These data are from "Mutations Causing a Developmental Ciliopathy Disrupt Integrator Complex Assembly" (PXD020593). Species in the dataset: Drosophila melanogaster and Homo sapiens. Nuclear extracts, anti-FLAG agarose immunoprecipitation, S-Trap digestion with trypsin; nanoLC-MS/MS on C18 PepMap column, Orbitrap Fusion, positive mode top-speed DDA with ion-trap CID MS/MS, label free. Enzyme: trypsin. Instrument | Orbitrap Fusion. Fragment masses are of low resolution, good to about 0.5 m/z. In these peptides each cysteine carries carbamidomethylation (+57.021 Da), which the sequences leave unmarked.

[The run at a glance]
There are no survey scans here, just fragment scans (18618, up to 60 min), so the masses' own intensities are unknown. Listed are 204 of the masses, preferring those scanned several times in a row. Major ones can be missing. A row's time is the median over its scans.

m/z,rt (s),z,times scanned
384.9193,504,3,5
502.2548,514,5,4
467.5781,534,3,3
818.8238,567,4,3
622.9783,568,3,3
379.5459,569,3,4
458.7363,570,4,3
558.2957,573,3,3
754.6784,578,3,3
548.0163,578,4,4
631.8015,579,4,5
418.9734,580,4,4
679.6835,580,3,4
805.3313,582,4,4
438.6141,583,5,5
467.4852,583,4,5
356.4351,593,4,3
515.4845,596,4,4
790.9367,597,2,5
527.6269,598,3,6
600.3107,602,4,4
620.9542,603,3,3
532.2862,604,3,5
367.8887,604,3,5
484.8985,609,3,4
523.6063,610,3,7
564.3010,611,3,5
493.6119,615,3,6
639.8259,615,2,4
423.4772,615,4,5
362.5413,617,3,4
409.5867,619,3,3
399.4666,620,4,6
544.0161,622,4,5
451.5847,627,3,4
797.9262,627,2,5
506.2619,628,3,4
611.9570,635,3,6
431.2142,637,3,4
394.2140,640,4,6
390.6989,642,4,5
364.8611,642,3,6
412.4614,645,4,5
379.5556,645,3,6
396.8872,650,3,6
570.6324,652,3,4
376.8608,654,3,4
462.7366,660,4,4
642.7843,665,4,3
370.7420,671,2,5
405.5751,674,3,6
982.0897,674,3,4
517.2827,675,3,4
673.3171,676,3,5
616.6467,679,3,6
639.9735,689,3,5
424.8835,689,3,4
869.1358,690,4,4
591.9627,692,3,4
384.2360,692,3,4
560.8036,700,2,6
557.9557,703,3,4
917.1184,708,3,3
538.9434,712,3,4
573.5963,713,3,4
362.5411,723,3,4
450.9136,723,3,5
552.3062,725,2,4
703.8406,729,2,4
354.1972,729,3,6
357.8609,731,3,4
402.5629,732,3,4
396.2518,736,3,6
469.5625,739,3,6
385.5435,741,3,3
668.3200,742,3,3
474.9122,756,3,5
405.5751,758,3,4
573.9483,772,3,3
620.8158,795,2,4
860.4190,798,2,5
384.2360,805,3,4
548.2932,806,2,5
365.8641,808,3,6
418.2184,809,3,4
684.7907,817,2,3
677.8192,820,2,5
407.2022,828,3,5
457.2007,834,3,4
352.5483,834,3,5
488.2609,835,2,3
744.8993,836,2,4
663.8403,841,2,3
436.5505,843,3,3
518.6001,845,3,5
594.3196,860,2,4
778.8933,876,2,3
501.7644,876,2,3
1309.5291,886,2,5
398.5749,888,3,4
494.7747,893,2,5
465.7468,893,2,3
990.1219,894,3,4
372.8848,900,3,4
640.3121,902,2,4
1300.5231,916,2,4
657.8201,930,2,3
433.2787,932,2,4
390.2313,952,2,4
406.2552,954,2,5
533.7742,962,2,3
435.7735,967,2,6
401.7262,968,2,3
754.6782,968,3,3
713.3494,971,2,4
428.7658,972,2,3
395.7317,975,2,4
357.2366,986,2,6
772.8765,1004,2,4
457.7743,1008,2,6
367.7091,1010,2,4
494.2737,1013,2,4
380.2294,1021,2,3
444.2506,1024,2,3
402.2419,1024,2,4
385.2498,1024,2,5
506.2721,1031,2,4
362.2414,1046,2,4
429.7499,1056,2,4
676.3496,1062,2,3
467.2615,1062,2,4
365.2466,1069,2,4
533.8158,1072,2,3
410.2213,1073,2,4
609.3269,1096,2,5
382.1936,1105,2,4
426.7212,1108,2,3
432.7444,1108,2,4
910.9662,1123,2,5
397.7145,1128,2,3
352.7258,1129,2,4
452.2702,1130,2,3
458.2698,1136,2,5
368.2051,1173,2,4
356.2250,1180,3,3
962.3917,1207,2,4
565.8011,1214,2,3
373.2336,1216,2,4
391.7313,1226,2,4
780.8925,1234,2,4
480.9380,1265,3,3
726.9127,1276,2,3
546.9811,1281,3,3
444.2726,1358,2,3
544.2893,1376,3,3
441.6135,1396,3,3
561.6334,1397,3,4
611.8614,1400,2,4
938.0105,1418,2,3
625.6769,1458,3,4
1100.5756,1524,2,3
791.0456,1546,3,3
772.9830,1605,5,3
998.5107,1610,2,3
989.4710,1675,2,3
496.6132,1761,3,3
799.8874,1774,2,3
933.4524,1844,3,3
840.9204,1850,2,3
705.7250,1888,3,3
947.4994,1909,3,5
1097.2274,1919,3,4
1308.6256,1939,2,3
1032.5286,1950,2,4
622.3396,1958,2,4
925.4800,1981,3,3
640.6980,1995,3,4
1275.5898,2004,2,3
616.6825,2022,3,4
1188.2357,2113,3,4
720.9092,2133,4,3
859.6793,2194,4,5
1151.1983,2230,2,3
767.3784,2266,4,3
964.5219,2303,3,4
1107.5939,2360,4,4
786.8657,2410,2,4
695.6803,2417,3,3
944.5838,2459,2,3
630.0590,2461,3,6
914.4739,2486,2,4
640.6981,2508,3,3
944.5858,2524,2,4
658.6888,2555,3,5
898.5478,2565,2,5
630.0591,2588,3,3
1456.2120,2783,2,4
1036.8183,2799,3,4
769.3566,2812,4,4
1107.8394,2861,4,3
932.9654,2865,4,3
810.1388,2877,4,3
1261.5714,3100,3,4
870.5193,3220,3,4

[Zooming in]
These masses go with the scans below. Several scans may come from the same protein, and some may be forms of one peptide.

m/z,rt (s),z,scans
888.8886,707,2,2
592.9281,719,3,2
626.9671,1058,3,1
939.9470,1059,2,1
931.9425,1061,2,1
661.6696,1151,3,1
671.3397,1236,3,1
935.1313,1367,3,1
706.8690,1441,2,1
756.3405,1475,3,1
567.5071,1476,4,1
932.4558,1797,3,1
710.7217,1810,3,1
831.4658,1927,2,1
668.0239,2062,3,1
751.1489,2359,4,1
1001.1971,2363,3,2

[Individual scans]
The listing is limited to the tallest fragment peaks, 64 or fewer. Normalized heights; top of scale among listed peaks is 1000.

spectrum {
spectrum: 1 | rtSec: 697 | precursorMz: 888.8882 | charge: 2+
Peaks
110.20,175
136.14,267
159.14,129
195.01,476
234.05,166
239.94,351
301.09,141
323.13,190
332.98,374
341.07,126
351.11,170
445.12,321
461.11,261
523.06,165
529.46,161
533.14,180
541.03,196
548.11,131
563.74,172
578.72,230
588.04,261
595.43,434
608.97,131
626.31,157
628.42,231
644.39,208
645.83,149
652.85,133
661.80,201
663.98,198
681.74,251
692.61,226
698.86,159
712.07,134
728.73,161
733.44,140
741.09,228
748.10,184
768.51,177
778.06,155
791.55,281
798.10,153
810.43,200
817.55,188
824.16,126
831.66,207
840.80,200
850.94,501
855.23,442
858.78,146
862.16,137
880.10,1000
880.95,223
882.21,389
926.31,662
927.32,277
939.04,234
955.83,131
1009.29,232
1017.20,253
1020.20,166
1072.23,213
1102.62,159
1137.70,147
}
Peaks accounted for: {"y3": 332.98, "y4": 461.11, "y5": 548.11, "y8": 855.23, "y9": 926.31, "b2": 195.01, "b11": 1009.29, "b3-H2O": 234.05, "b7-H2O": 533.14, "a7": 523.06, "p-H2O^2": 880.10, "y9 13C": 927.32}
Candidate: HGGGAGNNWASGYSQGEK
Confidence in the match: 90%
Protein: Tubulin gamma-1 chain (gammaTub23C, P23257)

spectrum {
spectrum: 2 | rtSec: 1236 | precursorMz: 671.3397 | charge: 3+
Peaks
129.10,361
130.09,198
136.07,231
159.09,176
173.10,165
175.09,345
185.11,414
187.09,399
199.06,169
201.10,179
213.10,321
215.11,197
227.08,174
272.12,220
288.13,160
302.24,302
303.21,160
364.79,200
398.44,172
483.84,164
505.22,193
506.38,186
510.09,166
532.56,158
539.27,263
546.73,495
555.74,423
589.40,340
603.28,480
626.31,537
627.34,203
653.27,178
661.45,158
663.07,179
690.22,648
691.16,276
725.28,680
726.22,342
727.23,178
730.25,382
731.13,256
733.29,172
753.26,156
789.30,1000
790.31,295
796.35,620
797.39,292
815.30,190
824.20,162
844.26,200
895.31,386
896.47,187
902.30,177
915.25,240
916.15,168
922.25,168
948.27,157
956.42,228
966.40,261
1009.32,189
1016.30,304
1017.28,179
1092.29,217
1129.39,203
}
Peaks accounted for: {"y1": 175.09, "y2": 288.13, "y5": 603.28, "y5^2": 302.24, "y6": 690.22, "y7": 789.30, "y8": 902.30, "b7": 824.20, "b8": 895.31, "b9": 1009.32, "b9^2": 505.22, "b10^2": 555.74, "b10-H2O^2": 546.73, "y6 13C": 691.16, "y7 13C": 790.31, "b8 13C": 896.47}
Candidate: VAQDHCLANTLVSPM(ox)ALR
Confidence in the match: 99%
Protein: FI09619p (Mad1, Q7KND8)

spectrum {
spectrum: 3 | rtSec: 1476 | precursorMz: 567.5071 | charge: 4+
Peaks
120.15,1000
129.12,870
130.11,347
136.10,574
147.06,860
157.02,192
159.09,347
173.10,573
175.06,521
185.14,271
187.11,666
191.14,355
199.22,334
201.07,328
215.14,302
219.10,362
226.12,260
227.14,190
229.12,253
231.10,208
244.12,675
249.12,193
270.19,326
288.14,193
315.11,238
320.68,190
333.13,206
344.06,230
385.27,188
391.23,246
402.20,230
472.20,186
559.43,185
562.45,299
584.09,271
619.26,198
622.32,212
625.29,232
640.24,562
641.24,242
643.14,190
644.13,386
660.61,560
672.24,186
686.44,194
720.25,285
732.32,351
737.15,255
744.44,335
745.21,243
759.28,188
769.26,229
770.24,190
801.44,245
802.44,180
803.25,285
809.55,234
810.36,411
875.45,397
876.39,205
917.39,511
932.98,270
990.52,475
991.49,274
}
Peaks accounted for: {"y1": 147.06, "y2": 244.12, "y3": 315.11, "y4": 402.20, "y6": 640.24, "y6^2": 320.68, "y13^2": 744.44, "y14^2": 810.36, "y15^2": 875.45, "y15^3": 584.09, "y16^2": 932.98, "y17^2": 990.52, "y17^3": 660.61, "b2": 175.06, "b3": 288.14, "y1-H2O": 129.12, "y2-H2O": 226.12, "b2-H2O": 157.02, "y5^2 or b3-H2O": 270.19, "y4-NH3 or b4-H2O": 385.27, "y6-H2O or y16^3": 622.32, "immonium F": 120.15, "y6 13C": 641.24}
Candidate: SSIDDMMDRFNDSITHSAPK
Confidence in the match: 99%
Protein: FI09619p (Mad1, Q7KND8)

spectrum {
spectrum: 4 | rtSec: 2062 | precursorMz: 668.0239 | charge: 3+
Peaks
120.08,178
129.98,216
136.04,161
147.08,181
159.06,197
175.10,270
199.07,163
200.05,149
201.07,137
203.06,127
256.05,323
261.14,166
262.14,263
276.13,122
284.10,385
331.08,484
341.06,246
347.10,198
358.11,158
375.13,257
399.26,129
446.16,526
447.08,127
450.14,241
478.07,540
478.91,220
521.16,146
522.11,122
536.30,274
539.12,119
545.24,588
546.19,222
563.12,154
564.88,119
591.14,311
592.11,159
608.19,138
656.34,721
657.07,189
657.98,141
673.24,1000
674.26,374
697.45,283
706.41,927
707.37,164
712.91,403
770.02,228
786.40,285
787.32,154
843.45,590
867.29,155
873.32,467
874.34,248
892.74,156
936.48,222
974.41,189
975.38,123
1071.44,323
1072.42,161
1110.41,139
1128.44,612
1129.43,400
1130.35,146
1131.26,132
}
Peaks accounted for: {"y1": 175.10, "y2": 262.14, "y3": 375.13, "y4": 446.16, "y5": 545.24, "y6": 673.24, "y7": 786.40, "y8": 873.32, "y9": 974.41, "y10": 1071.44, "y10^2": 536.30, "y11": 1128.44, "y11^2": 564.88, "y13^2": 706.41, "y17^2": 936.48, "b2": 203.06, "b3": 331.08, "b4": 478.07, "b5": 591.14, "y3-NH3": 358.11, "y13-H2O^2": 697.45, "b12-H2O^2": 656.34, "b14-H2O^2": 770.02, "a4": 450.14, "immonium F": 120.08, "immonium W": 159.06, "y4 13C": 447.08, "b4 13C": 478.91, "y5 13C": 546.19, "b5 13C": 592.11, "y6 13C": 674.26, "y7 13C": 787.32, "y9 13C": 975.38, "y10 13C": 1072.42}
Candidate: MAQFIPWGPTSIQVALSR
Confidence in the match: 99%
Protein: Tubulin gamma-1 chain (gammaTub23C, P23257)

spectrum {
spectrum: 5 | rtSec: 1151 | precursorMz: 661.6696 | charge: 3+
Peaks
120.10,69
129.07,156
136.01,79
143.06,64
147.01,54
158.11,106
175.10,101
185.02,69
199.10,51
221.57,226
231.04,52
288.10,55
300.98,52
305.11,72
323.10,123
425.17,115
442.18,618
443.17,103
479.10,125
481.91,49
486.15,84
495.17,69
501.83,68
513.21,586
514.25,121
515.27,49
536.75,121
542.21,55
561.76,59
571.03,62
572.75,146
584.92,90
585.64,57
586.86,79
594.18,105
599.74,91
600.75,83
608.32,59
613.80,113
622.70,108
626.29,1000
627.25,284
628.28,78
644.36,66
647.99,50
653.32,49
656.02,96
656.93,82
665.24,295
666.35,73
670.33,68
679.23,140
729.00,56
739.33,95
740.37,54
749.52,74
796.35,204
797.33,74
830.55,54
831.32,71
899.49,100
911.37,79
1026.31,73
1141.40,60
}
Peaks accounted for: {"y1": 175.10, "y2": 288.10, "y4": 442.18, "y4^2": 221.57, "y5": 513.21, "y6": 626.29, "y7": 739.33, "y8": 796.35, "y9": 911.37, "y10": 1026.31, "y11": 1141.40, "y14^2": 749.52, "y16^2": 899.49, "b3": 323.10, "b4": 486.15, "b5^2": 300.98, "b8^2": 479.10, "b9^2": 536.75, "b10^2": 594.18, "b11^2": 622.70, "b12^2": 679.23, "y4-NH3": 425.17, "y5-H2O": 495.17, "y6-H2O": 608.32, "b3-H2O": 305.11, "b11-H2O^2": 613.80, "b12-H2O^2": 670.33, "immonium Y": 136.01, "y4 13C": 443.17, "y5 13C": 514.25, "y6 13C": 627.25, "y8 13C": 797.33}
Candidate: NAHYDKLDDDGIIAPGIR
Confidence in the match: 99%
Protein: DNA-directed RNA polymerase II subunit RPB2 (Polr2B, P08266)

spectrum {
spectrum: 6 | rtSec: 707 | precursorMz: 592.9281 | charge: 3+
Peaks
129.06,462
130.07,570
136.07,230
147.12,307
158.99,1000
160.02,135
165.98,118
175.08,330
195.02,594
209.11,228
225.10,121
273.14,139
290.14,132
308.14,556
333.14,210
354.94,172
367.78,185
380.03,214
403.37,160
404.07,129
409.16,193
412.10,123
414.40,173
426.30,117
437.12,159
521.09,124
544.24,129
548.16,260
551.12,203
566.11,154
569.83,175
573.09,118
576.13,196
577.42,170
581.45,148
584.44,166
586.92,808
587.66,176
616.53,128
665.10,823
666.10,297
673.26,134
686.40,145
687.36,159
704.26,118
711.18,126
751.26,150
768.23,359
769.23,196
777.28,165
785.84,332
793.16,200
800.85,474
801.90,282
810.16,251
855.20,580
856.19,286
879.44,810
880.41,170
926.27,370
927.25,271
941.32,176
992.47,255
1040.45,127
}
The same neutral mass as scan 1, in a different charge state and at about the same time. Recurring here: scan 1's b2, y5, y8 and y9.
Peaks accounted for: {"y1": 147.12, "y5": 548.16, "y6": 711.18, "y7": 768.23, "y8": 855.20, "y9": 926.27, "b2": 195.02, "b5": 380.03, "b6": 437.12, "b7": 551.12, "b8": 665.10, "b9^2": 426.30, "y1-H2O": 129.06, "y3 or b8^2": 333.14, "b16^2 or y7-NH3": 751.26, "p-H2O^3": 586.92, "immonium Y": 136.07, "immonium W": 158.99, "b8 13C": 666.10, "y7 13C": 769.23, "y8 13C": 856.19, "y9 13C": 927.25}
Candidate: HGGGAGNNWASGYSQGEK
Confidence in the match: 99%
Protein: Tubulin gamma-1 chain (gammaTub23C, P23257)

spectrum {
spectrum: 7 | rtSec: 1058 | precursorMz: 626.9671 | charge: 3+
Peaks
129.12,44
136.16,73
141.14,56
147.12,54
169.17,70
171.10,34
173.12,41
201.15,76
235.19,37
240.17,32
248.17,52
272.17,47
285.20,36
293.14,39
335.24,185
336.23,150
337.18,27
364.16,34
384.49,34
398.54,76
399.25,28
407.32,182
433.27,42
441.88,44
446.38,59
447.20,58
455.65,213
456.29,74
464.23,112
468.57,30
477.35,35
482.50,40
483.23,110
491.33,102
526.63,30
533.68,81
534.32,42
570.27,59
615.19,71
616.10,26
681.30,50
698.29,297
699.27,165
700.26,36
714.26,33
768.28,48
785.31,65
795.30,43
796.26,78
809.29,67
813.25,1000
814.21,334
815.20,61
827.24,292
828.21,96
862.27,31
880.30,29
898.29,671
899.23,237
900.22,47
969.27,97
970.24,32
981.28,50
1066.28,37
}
Peaks accounted for: {"y1": 147.12, "y2": 248.17, "y3": 335.24, "y4": 464.23, "y6": 698.29, "y7": 827.24, "y8": 898.29, "y9": 969.27, "y10^2": 533.68, "b4": 483.23, "b5": 570.27, "b7": 813.25, "b7^2": 407.32, "b8^2": 455.65, "b9": 981.28, "b9^2": 491.33, "y7-H2O": 809.29, "b7-H2O": 795.30, "b7-NH3": 796.26, "a2": 171.10, "immonium Y": 136.16, "b7 13C": 814.21, "y7 13C": 828.21, "y8 13C": 899.23, "y9 13C": 970.24}
Candidate: VVHFSENPAAEAYESTK
Confidence in the match: 99%
Protein: FI09619p (Mad1, Q7KND8)

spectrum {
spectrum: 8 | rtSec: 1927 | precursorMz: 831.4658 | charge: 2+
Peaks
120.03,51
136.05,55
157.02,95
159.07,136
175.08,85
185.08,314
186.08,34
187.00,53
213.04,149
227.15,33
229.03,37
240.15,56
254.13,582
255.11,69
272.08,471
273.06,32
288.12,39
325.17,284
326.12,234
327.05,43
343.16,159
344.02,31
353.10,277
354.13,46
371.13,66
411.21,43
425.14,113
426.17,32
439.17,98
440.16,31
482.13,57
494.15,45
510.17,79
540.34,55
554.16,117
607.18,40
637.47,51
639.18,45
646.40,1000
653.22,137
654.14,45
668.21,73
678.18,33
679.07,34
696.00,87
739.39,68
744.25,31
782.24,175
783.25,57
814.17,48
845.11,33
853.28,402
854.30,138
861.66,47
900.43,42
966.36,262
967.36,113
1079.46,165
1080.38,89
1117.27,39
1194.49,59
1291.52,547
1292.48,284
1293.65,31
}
Peaks accounted for: {"y1": 175.08, "y2": 288.12, "y3": 425.14, "y4": 554.16, "y5": 653.22, "y6": 782.24, "y7": 853.28, "y8": 966.36, "y9": 1079.46, "y9^2": 540.34, "y10": 1194.49, "y11": 1291.52, "y11^2": 646.40, "y12^2": 696.00, "y13^2": 739.39, "b2": 185.08, "b3": 272.08, "b4": 371.13, "b3-H2O": 254.13, "b4-H2O": 353.10, "b7-H2O": 678.18, "a2": 157.02, "a4": 343.16, "a7": 668.21, "b4-H2O 13C": 354.13, "y3 13C": 426.17, "y5 13C": 654.14, "y6 13C": 783.25, "y7 13C": 854.30, "y8 13C": 967.36, "y9 13C": 1080.38, "y11 13C": 1292.48}
Candidate: LASVPDLLAEVEHLR
Confidence in the match: 99%
Protein: FI09619p (Mad1, Q7KND8)

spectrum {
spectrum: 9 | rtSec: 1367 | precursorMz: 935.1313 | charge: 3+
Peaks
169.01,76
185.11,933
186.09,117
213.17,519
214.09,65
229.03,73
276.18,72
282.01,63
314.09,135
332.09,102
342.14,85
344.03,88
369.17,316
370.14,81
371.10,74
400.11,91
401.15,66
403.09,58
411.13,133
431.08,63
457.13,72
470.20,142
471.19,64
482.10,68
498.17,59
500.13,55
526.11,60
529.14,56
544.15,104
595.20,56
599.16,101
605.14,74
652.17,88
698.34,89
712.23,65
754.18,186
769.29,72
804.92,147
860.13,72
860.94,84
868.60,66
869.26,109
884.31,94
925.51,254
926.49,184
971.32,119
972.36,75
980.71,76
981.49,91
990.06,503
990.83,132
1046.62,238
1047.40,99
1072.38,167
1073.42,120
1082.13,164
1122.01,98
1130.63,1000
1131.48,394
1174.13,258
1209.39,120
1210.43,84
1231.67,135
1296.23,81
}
Peaks accounted for: {"y3": 369.17, "y4": 470.20, "y5": 599.16, "y8": 884.31, "y9": 971.32, "y10": 1072.38, "y11": 1209.39, "y11^2": 605.14, "y14^2": 769.29, "y15^2": 804.92, "y16^2": 869.26, "y17^2": 925.51, "y18^2": 990.06, "y19^2": 1046.62, "y20^2": 1082.13, "y21^2": 1130.63, "y21^3": 754.18, "y22^2": 1174.13, "y23^2": 1231.67, "y24^2": 1296.23, "b2": 213.17, "b3": 342.14, "b4": 457.13, "b5": 544.15, "b7": 712.23, "b5-H2O": 526.11, "a2": 185.11, "a3": 314.09, "y6 or b13^2": 698.34, "y3 13C": 370.14, "y9 13C": 972.36, "y10 13C": 1073.42, "y11 13C": 1210.43}
Candidate: IVEDSPAIELQAEAQHTSGEVETPPR
Confidence in the match: 99%
Protein: DNA-directed RNA polymerase II subunit RPB2 (Polr2B, P08266)

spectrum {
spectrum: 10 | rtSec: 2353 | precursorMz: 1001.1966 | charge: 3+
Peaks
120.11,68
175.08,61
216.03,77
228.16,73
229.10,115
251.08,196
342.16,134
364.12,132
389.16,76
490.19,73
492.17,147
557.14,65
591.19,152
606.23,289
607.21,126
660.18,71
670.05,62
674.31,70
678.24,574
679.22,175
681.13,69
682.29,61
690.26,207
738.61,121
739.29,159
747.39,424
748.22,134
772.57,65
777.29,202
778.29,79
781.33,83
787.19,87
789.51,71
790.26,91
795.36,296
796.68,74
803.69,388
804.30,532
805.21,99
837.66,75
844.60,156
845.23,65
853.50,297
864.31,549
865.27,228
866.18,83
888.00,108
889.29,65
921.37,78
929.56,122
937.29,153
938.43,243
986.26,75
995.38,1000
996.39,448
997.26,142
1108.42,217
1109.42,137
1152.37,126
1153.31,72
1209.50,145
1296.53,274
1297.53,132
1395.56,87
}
Peaks accounted for: {"y1": 175.08, "y3": 389.16, "y4": 490.19, "y5": 591.19, "y6": 678.24, "y7": 777.29, "y8": 864.31, "y9": 995.38, "y10": 1108.42, "y11": 1209.50, "y12": 1296.53, "y13": 1395.56, "b2": 251.08, "b3": 364.12, "b4": 492.17, "b5": 606.23, "b7": 790.26, "b8": 937.29, "b10": 1152.37, "b12^2": 690.26, "b13^2": 747.39, "b14^2": 804.30, "b15^2": 853.50, "y6-H2O": 660.18, "b16-H2O^2": 888.00, "b17-H2O^2": 938.43, "b14-NH3^2 or b14-H2O^2": 795.36, "immonium F": 120.11, "b5 13C": 607.21, "y6 13C": 679.22, "y7 13C": 778.29, "y8 13C": 865.27, "y9 13C": 996.39, "y10 13C": 1109.42, "b10 13C": 1153.31, "y12 13C": 1297.53}
Candidate: LHIQNPSFSQINNLVSTIMSVSTTTLR
Confidence in the match: 99%
Protein: Tubulin gamma-1 chain (gammaTub23C, P23257)

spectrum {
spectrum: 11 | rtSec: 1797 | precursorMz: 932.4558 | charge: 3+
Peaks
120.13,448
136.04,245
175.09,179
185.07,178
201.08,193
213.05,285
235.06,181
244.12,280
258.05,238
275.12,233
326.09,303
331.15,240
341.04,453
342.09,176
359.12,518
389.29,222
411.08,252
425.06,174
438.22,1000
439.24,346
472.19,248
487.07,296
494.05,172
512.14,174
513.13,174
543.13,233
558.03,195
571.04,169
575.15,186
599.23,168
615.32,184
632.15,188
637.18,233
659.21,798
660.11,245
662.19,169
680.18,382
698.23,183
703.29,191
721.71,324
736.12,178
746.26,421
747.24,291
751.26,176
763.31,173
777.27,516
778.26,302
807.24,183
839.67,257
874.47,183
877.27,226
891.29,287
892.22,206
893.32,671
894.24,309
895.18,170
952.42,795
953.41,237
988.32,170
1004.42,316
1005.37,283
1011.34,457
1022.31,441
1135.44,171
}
Peaks accounted for: {"y1": 175.09, "y3": 359.12, "y4": 472.19, "y5": 543.13, "y6": 680.18, "y7": 777.27, "y7^2": 389.29, "y8": 891.29, "y9": 1004.42, "y13^2": 721.71, "b2": 258.05, "b5": 575.15, "b15^2": 839.67, "y6-H2O": 662.19, "b4-NH3": 487.07, "b5-NH3": 558.03, "immonium F": 120.13, "y7 13C": 778.26, "y8 13C": 892.22}
Candidate: QEDMAFTCEGLAPDIIINPHAIPSR
Confidence in the match: 90%
Protein: DNA-directed RNA polymerase II subunit RPB2 (Polr2B, P08266)

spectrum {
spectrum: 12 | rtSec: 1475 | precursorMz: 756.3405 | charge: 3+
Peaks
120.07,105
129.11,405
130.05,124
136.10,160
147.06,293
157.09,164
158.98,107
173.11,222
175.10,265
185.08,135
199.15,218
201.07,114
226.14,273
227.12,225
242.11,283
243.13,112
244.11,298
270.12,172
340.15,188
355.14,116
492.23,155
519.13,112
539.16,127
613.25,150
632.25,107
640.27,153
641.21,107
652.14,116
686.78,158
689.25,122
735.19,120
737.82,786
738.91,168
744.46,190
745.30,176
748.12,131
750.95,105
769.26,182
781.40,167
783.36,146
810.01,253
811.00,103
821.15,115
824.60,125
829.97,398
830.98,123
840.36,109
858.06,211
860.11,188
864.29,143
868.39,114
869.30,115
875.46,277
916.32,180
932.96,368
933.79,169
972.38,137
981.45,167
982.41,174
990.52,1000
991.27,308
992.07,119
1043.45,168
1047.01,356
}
Same neutral mass as scan 3, in a different charge state and at about the same time. Shared peaks include that scan's y1, y2, y6, y13^2, y14^2, y15^2, y16^2 and y17^2.
Peaks accounted for: {"y1": 147.06, "y2": 244.11, "y5": 539.16, "y6": 640.27, "y8": 840.36, "y12^2": 686.78, "y13^2": 744.46, "y14^2": 810.01, "y15^2": 875.46, "y16^2": 932.96, "y17^2": 990.52, "y18^2": 1047.01, "b2": 175.10, "y1-H2O": 129.11, "y2-H2O": 226.14, "b2-H2O": 157.09, "b3-H2O or y5^2": 270.12, "immonium F": 120.07}
Candidate: SSIDDMMDRFNDSITHSAPK
Confidence in the match: 99%
Protein: FI09619p (Mad1, Q7KND8)

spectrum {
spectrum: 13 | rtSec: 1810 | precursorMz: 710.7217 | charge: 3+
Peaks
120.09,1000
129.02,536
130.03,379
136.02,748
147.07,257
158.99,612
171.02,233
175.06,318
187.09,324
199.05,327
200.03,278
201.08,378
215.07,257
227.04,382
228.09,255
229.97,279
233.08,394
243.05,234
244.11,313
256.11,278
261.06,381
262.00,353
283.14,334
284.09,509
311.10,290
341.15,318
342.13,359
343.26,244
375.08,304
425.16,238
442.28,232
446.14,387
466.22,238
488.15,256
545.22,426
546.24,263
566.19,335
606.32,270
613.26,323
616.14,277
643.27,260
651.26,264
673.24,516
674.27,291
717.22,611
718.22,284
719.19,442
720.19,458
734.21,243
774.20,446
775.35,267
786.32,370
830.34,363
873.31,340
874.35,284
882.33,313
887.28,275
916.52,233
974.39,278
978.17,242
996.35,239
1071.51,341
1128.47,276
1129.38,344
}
Against scan 4, the neutral mass is about 128.09 Da heavier. Recurring here: that scan's y4, y5, y6, y7, y8, y9, y10 and y11. Shifted by that mass: that scan's b4 to 606.32 (b5 here), b5 to 719.19 (b6 here).
Peaks accounted for: {"y1": 175.06, "y2": 262.00, "y3": 375.08, "y4": 446.14, "y5": 545.22, "y6": 673.24, "y7": 786.32, "y8": 873.31, "y9": 974.39, "y9^2": 488.15, "y10": 1071.51, "y11": 1128.47, "b4^2": 229.97, "b5": 606.32, "b6": 719.19, "b2-NH3": 243.05, "immonium F": 120.09, "immonium W": 158.99, "y6 13C": 674.27}
Candidate: KMAQFIPWGPTSIQVALSR
Confidence in the match: 99%
Protein: Tubulin gamma-1 chain (gammaTub23C, P23257)

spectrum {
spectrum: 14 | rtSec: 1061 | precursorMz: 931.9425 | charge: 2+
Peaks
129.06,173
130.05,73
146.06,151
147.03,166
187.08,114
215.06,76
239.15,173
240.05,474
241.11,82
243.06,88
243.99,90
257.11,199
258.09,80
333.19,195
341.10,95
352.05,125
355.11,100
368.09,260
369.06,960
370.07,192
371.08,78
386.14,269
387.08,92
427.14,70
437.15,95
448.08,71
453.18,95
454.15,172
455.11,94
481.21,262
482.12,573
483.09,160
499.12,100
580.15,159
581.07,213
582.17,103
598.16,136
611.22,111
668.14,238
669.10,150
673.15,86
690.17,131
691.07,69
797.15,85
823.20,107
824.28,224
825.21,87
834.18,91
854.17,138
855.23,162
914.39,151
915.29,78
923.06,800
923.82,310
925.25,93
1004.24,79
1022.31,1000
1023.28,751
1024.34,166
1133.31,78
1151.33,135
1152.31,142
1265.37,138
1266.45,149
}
Peaks accounted for: {"y1": 147.03, "y3": 333.19, "y4": 448.08, "y5": 611.22, "y6": 668.14, "y9": 925.25, "y10": 1022.31, "y11": 1151.33, "y12": 1265.37, "b2": 257.11, "b3": 386.14, "b4": 499.12, "b5": 598.16, "y1-H2O": 129.06, "b2-H2O": 239.15, "b2-NH3": 240.05, "b3-H2O": 368.09, "b3-NH3": 369.06, "b4-H2O": 481.21, "b4-NH3": 482.12, "b7-NH3": 824.28, "p-H2O^2": 923.06, "b3-NH3 13C": 370.07, "b3 13C": 387.08, "b4-NH3 13C": 483.09, "b7-NH3 13C": 825.21, "y10 13C": 1023.28}
Candidate: QQELVNEPAGEGYDSVK
Confidence in the match: 99%
Protein: FI09619p (Mad1, Q7KND8)

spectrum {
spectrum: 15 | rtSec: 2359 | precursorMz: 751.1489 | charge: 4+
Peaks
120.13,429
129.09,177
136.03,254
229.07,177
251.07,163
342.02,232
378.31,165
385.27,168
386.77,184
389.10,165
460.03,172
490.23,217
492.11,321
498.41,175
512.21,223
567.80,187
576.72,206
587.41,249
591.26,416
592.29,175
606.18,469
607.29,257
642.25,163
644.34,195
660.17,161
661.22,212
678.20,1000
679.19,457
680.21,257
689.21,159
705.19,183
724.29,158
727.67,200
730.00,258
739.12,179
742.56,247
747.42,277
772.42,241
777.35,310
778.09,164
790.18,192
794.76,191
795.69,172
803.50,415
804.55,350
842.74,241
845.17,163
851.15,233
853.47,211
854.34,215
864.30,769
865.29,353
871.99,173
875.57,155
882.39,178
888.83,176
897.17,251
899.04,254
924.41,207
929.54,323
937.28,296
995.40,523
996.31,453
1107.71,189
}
Same neutral mass as scan 10, in a different charge state and at about the same time. The peaks in common include scan 10's b15^2, y3, y4, y5, y6, y7, y8 and y9.
Peaks accounted for: {"y3": 389.10, "y4": 490.23, "y5": 591.26, "y6": 678.20, "y7": 777.35, "y8": 864.30, "y9": 995.40, "b2": 251.07, "b4": 492.11, "b5": 606.18, "b7": 790.18, "b8": 937.28, "b10^2": 576.72, "b13^2": 747.42, "b15^2": 853.47, "b16^2": 897.17, "y6-H2O": 660.17, "y6-NH3": 661.22, "b14-H2O^2": 794.76, "immonium F": 120.13, "y5 13C": 592.29, "y6 13C": 679.19, "y8 13C": 865.29}
Candidate: LHIQNPSFSQINNLVSTIMSVSTTTLR
Confidence in the match: 99%
Protein: Tubulin gamma-1 chain (gammaTub23C, P23257)

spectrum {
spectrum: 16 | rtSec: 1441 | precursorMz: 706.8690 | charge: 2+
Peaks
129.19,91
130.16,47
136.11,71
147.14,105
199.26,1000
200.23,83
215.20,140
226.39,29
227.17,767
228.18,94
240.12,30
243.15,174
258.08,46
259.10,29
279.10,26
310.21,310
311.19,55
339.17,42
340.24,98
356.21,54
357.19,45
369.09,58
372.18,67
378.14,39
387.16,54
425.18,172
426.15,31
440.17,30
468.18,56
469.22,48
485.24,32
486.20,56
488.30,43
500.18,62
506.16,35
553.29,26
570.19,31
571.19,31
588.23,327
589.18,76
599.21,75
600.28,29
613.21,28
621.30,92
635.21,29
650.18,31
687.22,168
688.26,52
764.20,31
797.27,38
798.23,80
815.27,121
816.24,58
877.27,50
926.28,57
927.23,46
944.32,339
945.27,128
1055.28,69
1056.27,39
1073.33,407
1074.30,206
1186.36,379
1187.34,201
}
Peaks accounted for: {"y1": 147.14, "y2": 310.21, "y3": 425.18, "y4": 588.23, "y5": 687.22, "y6": 815.27, "y7": 944.32, "y8": 1073.33, "y9": 1186.36, "b2": 227.17, "b3": 340.24, "y1-H2O": 129.19, "y6-H2O": 797.27, "y7-H2O": 926.28, "y8-H2O": 1055.28, "a2": 199.26, "immonium Y": 136.11, "y3 13C": 426.15, "y4 13C": 589.18, "y5 13C": 688.26, "y6 13C": 816.24, "y7 13C": 945.27, "y8-H2O 13C": 1056.27, "y8 13C": 1074.30, "y9 13C": 1187.34}
Candidate: LLLEEQVYDYK
Confidence in the match: 99%
Protein: FI09619p (Mad1, Q7KND8)

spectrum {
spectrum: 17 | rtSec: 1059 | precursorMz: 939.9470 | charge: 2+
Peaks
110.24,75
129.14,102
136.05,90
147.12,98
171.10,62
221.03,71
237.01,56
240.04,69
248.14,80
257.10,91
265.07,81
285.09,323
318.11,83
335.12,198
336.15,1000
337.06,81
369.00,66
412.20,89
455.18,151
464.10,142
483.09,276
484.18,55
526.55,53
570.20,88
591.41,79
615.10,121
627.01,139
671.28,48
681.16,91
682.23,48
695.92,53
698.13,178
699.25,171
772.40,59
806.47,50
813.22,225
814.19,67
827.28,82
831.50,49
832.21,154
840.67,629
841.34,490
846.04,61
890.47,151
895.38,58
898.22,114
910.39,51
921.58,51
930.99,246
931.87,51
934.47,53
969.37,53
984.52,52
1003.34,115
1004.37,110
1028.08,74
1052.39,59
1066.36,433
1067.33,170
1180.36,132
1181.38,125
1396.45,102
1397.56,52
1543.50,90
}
The same neutral mass as scan 7, at another charge and at about the same time. Recurring here: scan 7's y1, y2, y3, y4, y6, y7, y8 and y9.
Peaks accounted for: {"y1": 147.12, "y2": 248.14, "y3": 335.12, "y4": 464.10, "y5": 627.01, "y6": 698.13, "y7": 827.28, "y8": 898.22, "y9": 969.37, "y10": 1066.36, "y11": 1180.36, "y13": 1396.45, "y14": 1543.50, "y14^2": 772.40, "y15^2": 840.67, "y16^2": 890.47, "b3": 336.15, "b4": 483.09, "b5": 570.20, "b7": 813.22, "b8": 910.39, "b10": 1052.39, "b10^2": 526.55, "b3-H2O": 318.11, "a2": 171.10, "a4": 455.18, "a6": 671.28, "b6-H2O or y6-NH3": 681.16, "p-H2O^2": 930.99, "immonium Y": 136.05, "b4 13C": 484.18, "b7 13C": 814.19, "y10 13C": 1067.33}
Candidate: VVHFSENPAAEAYESTK
Confidence in the match: 99%
Protein: FI09619p (Mad1, Q7KND8)

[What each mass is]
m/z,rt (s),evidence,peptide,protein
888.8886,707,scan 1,HGGGAGNNWASGYSQGEK,gammaTub23C
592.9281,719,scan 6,HGGGAGNNWASGYSQGEK,gammaTub23C
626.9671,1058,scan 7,VVHFSENPAAEAYESTK,Mad1
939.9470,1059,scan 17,VVHFSENPAAEAYESTK,Mad1
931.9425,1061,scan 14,QQELVNEPAGEGYDSVK,Mad1
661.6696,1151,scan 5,NAHYDKLDDDGIIAPGIR,Polr2B
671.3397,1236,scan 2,VAQDHCLANTLVSPM(ox)ALR,Mad1
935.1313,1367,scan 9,IVEDSPAIELQAEAQHTSGEVETPPR,Polr2B
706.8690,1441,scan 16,LLLEEQVYDYK,Mad1
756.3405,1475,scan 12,SSIDDMMDRFNDSITHSAPK,Mad1
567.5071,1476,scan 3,SSIDDMMDRFNDSITHSAPK,Mad1
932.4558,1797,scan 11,QEDMAFTCEGLAPDIIINPHAIPSR,Polr2B
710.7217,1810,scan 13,KMAQFIPWGPTSIQVALSR,gammaTub23C
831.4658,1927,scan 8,LASVPDLLAEVEHLR,Mad1
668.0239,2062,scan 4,MAQFIPWGPTSIQVALSR,gammaTub23C
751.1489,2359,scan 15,LHIQNPSFSQINNLVSTIMSVSTTTLR,gammaTub23C
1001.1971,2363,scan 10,LHIQNPSFSQINNLVSTIMSVSTTTLR,gammaTub23C

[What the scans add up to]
- Scans 1, 4, 6, 10, 13 and 15: 4 peptides of Tubulin gamma-1 chain (gammaTub23C, P23257). These scans cover residues 96-113, 218-244 and 349-367 of its 475 residues.
- Scans 2, 3, 7, 8, 12, 14, 16 and 17: 6 peptides of FI09619p (Mad1, Q7KND8). These scans cover residues 6-25, 276-290, 304-314, 347-364, 497-513 and 553-569 of its 730 residues.
- Scans 5, 9 and 11: 3 peptides of DNA-directed RNA polymerase II subunit RPB2 (Polr2B, P08266). These scans cover residues 59-84, 844-861 and 953-977 of its 1176 residues.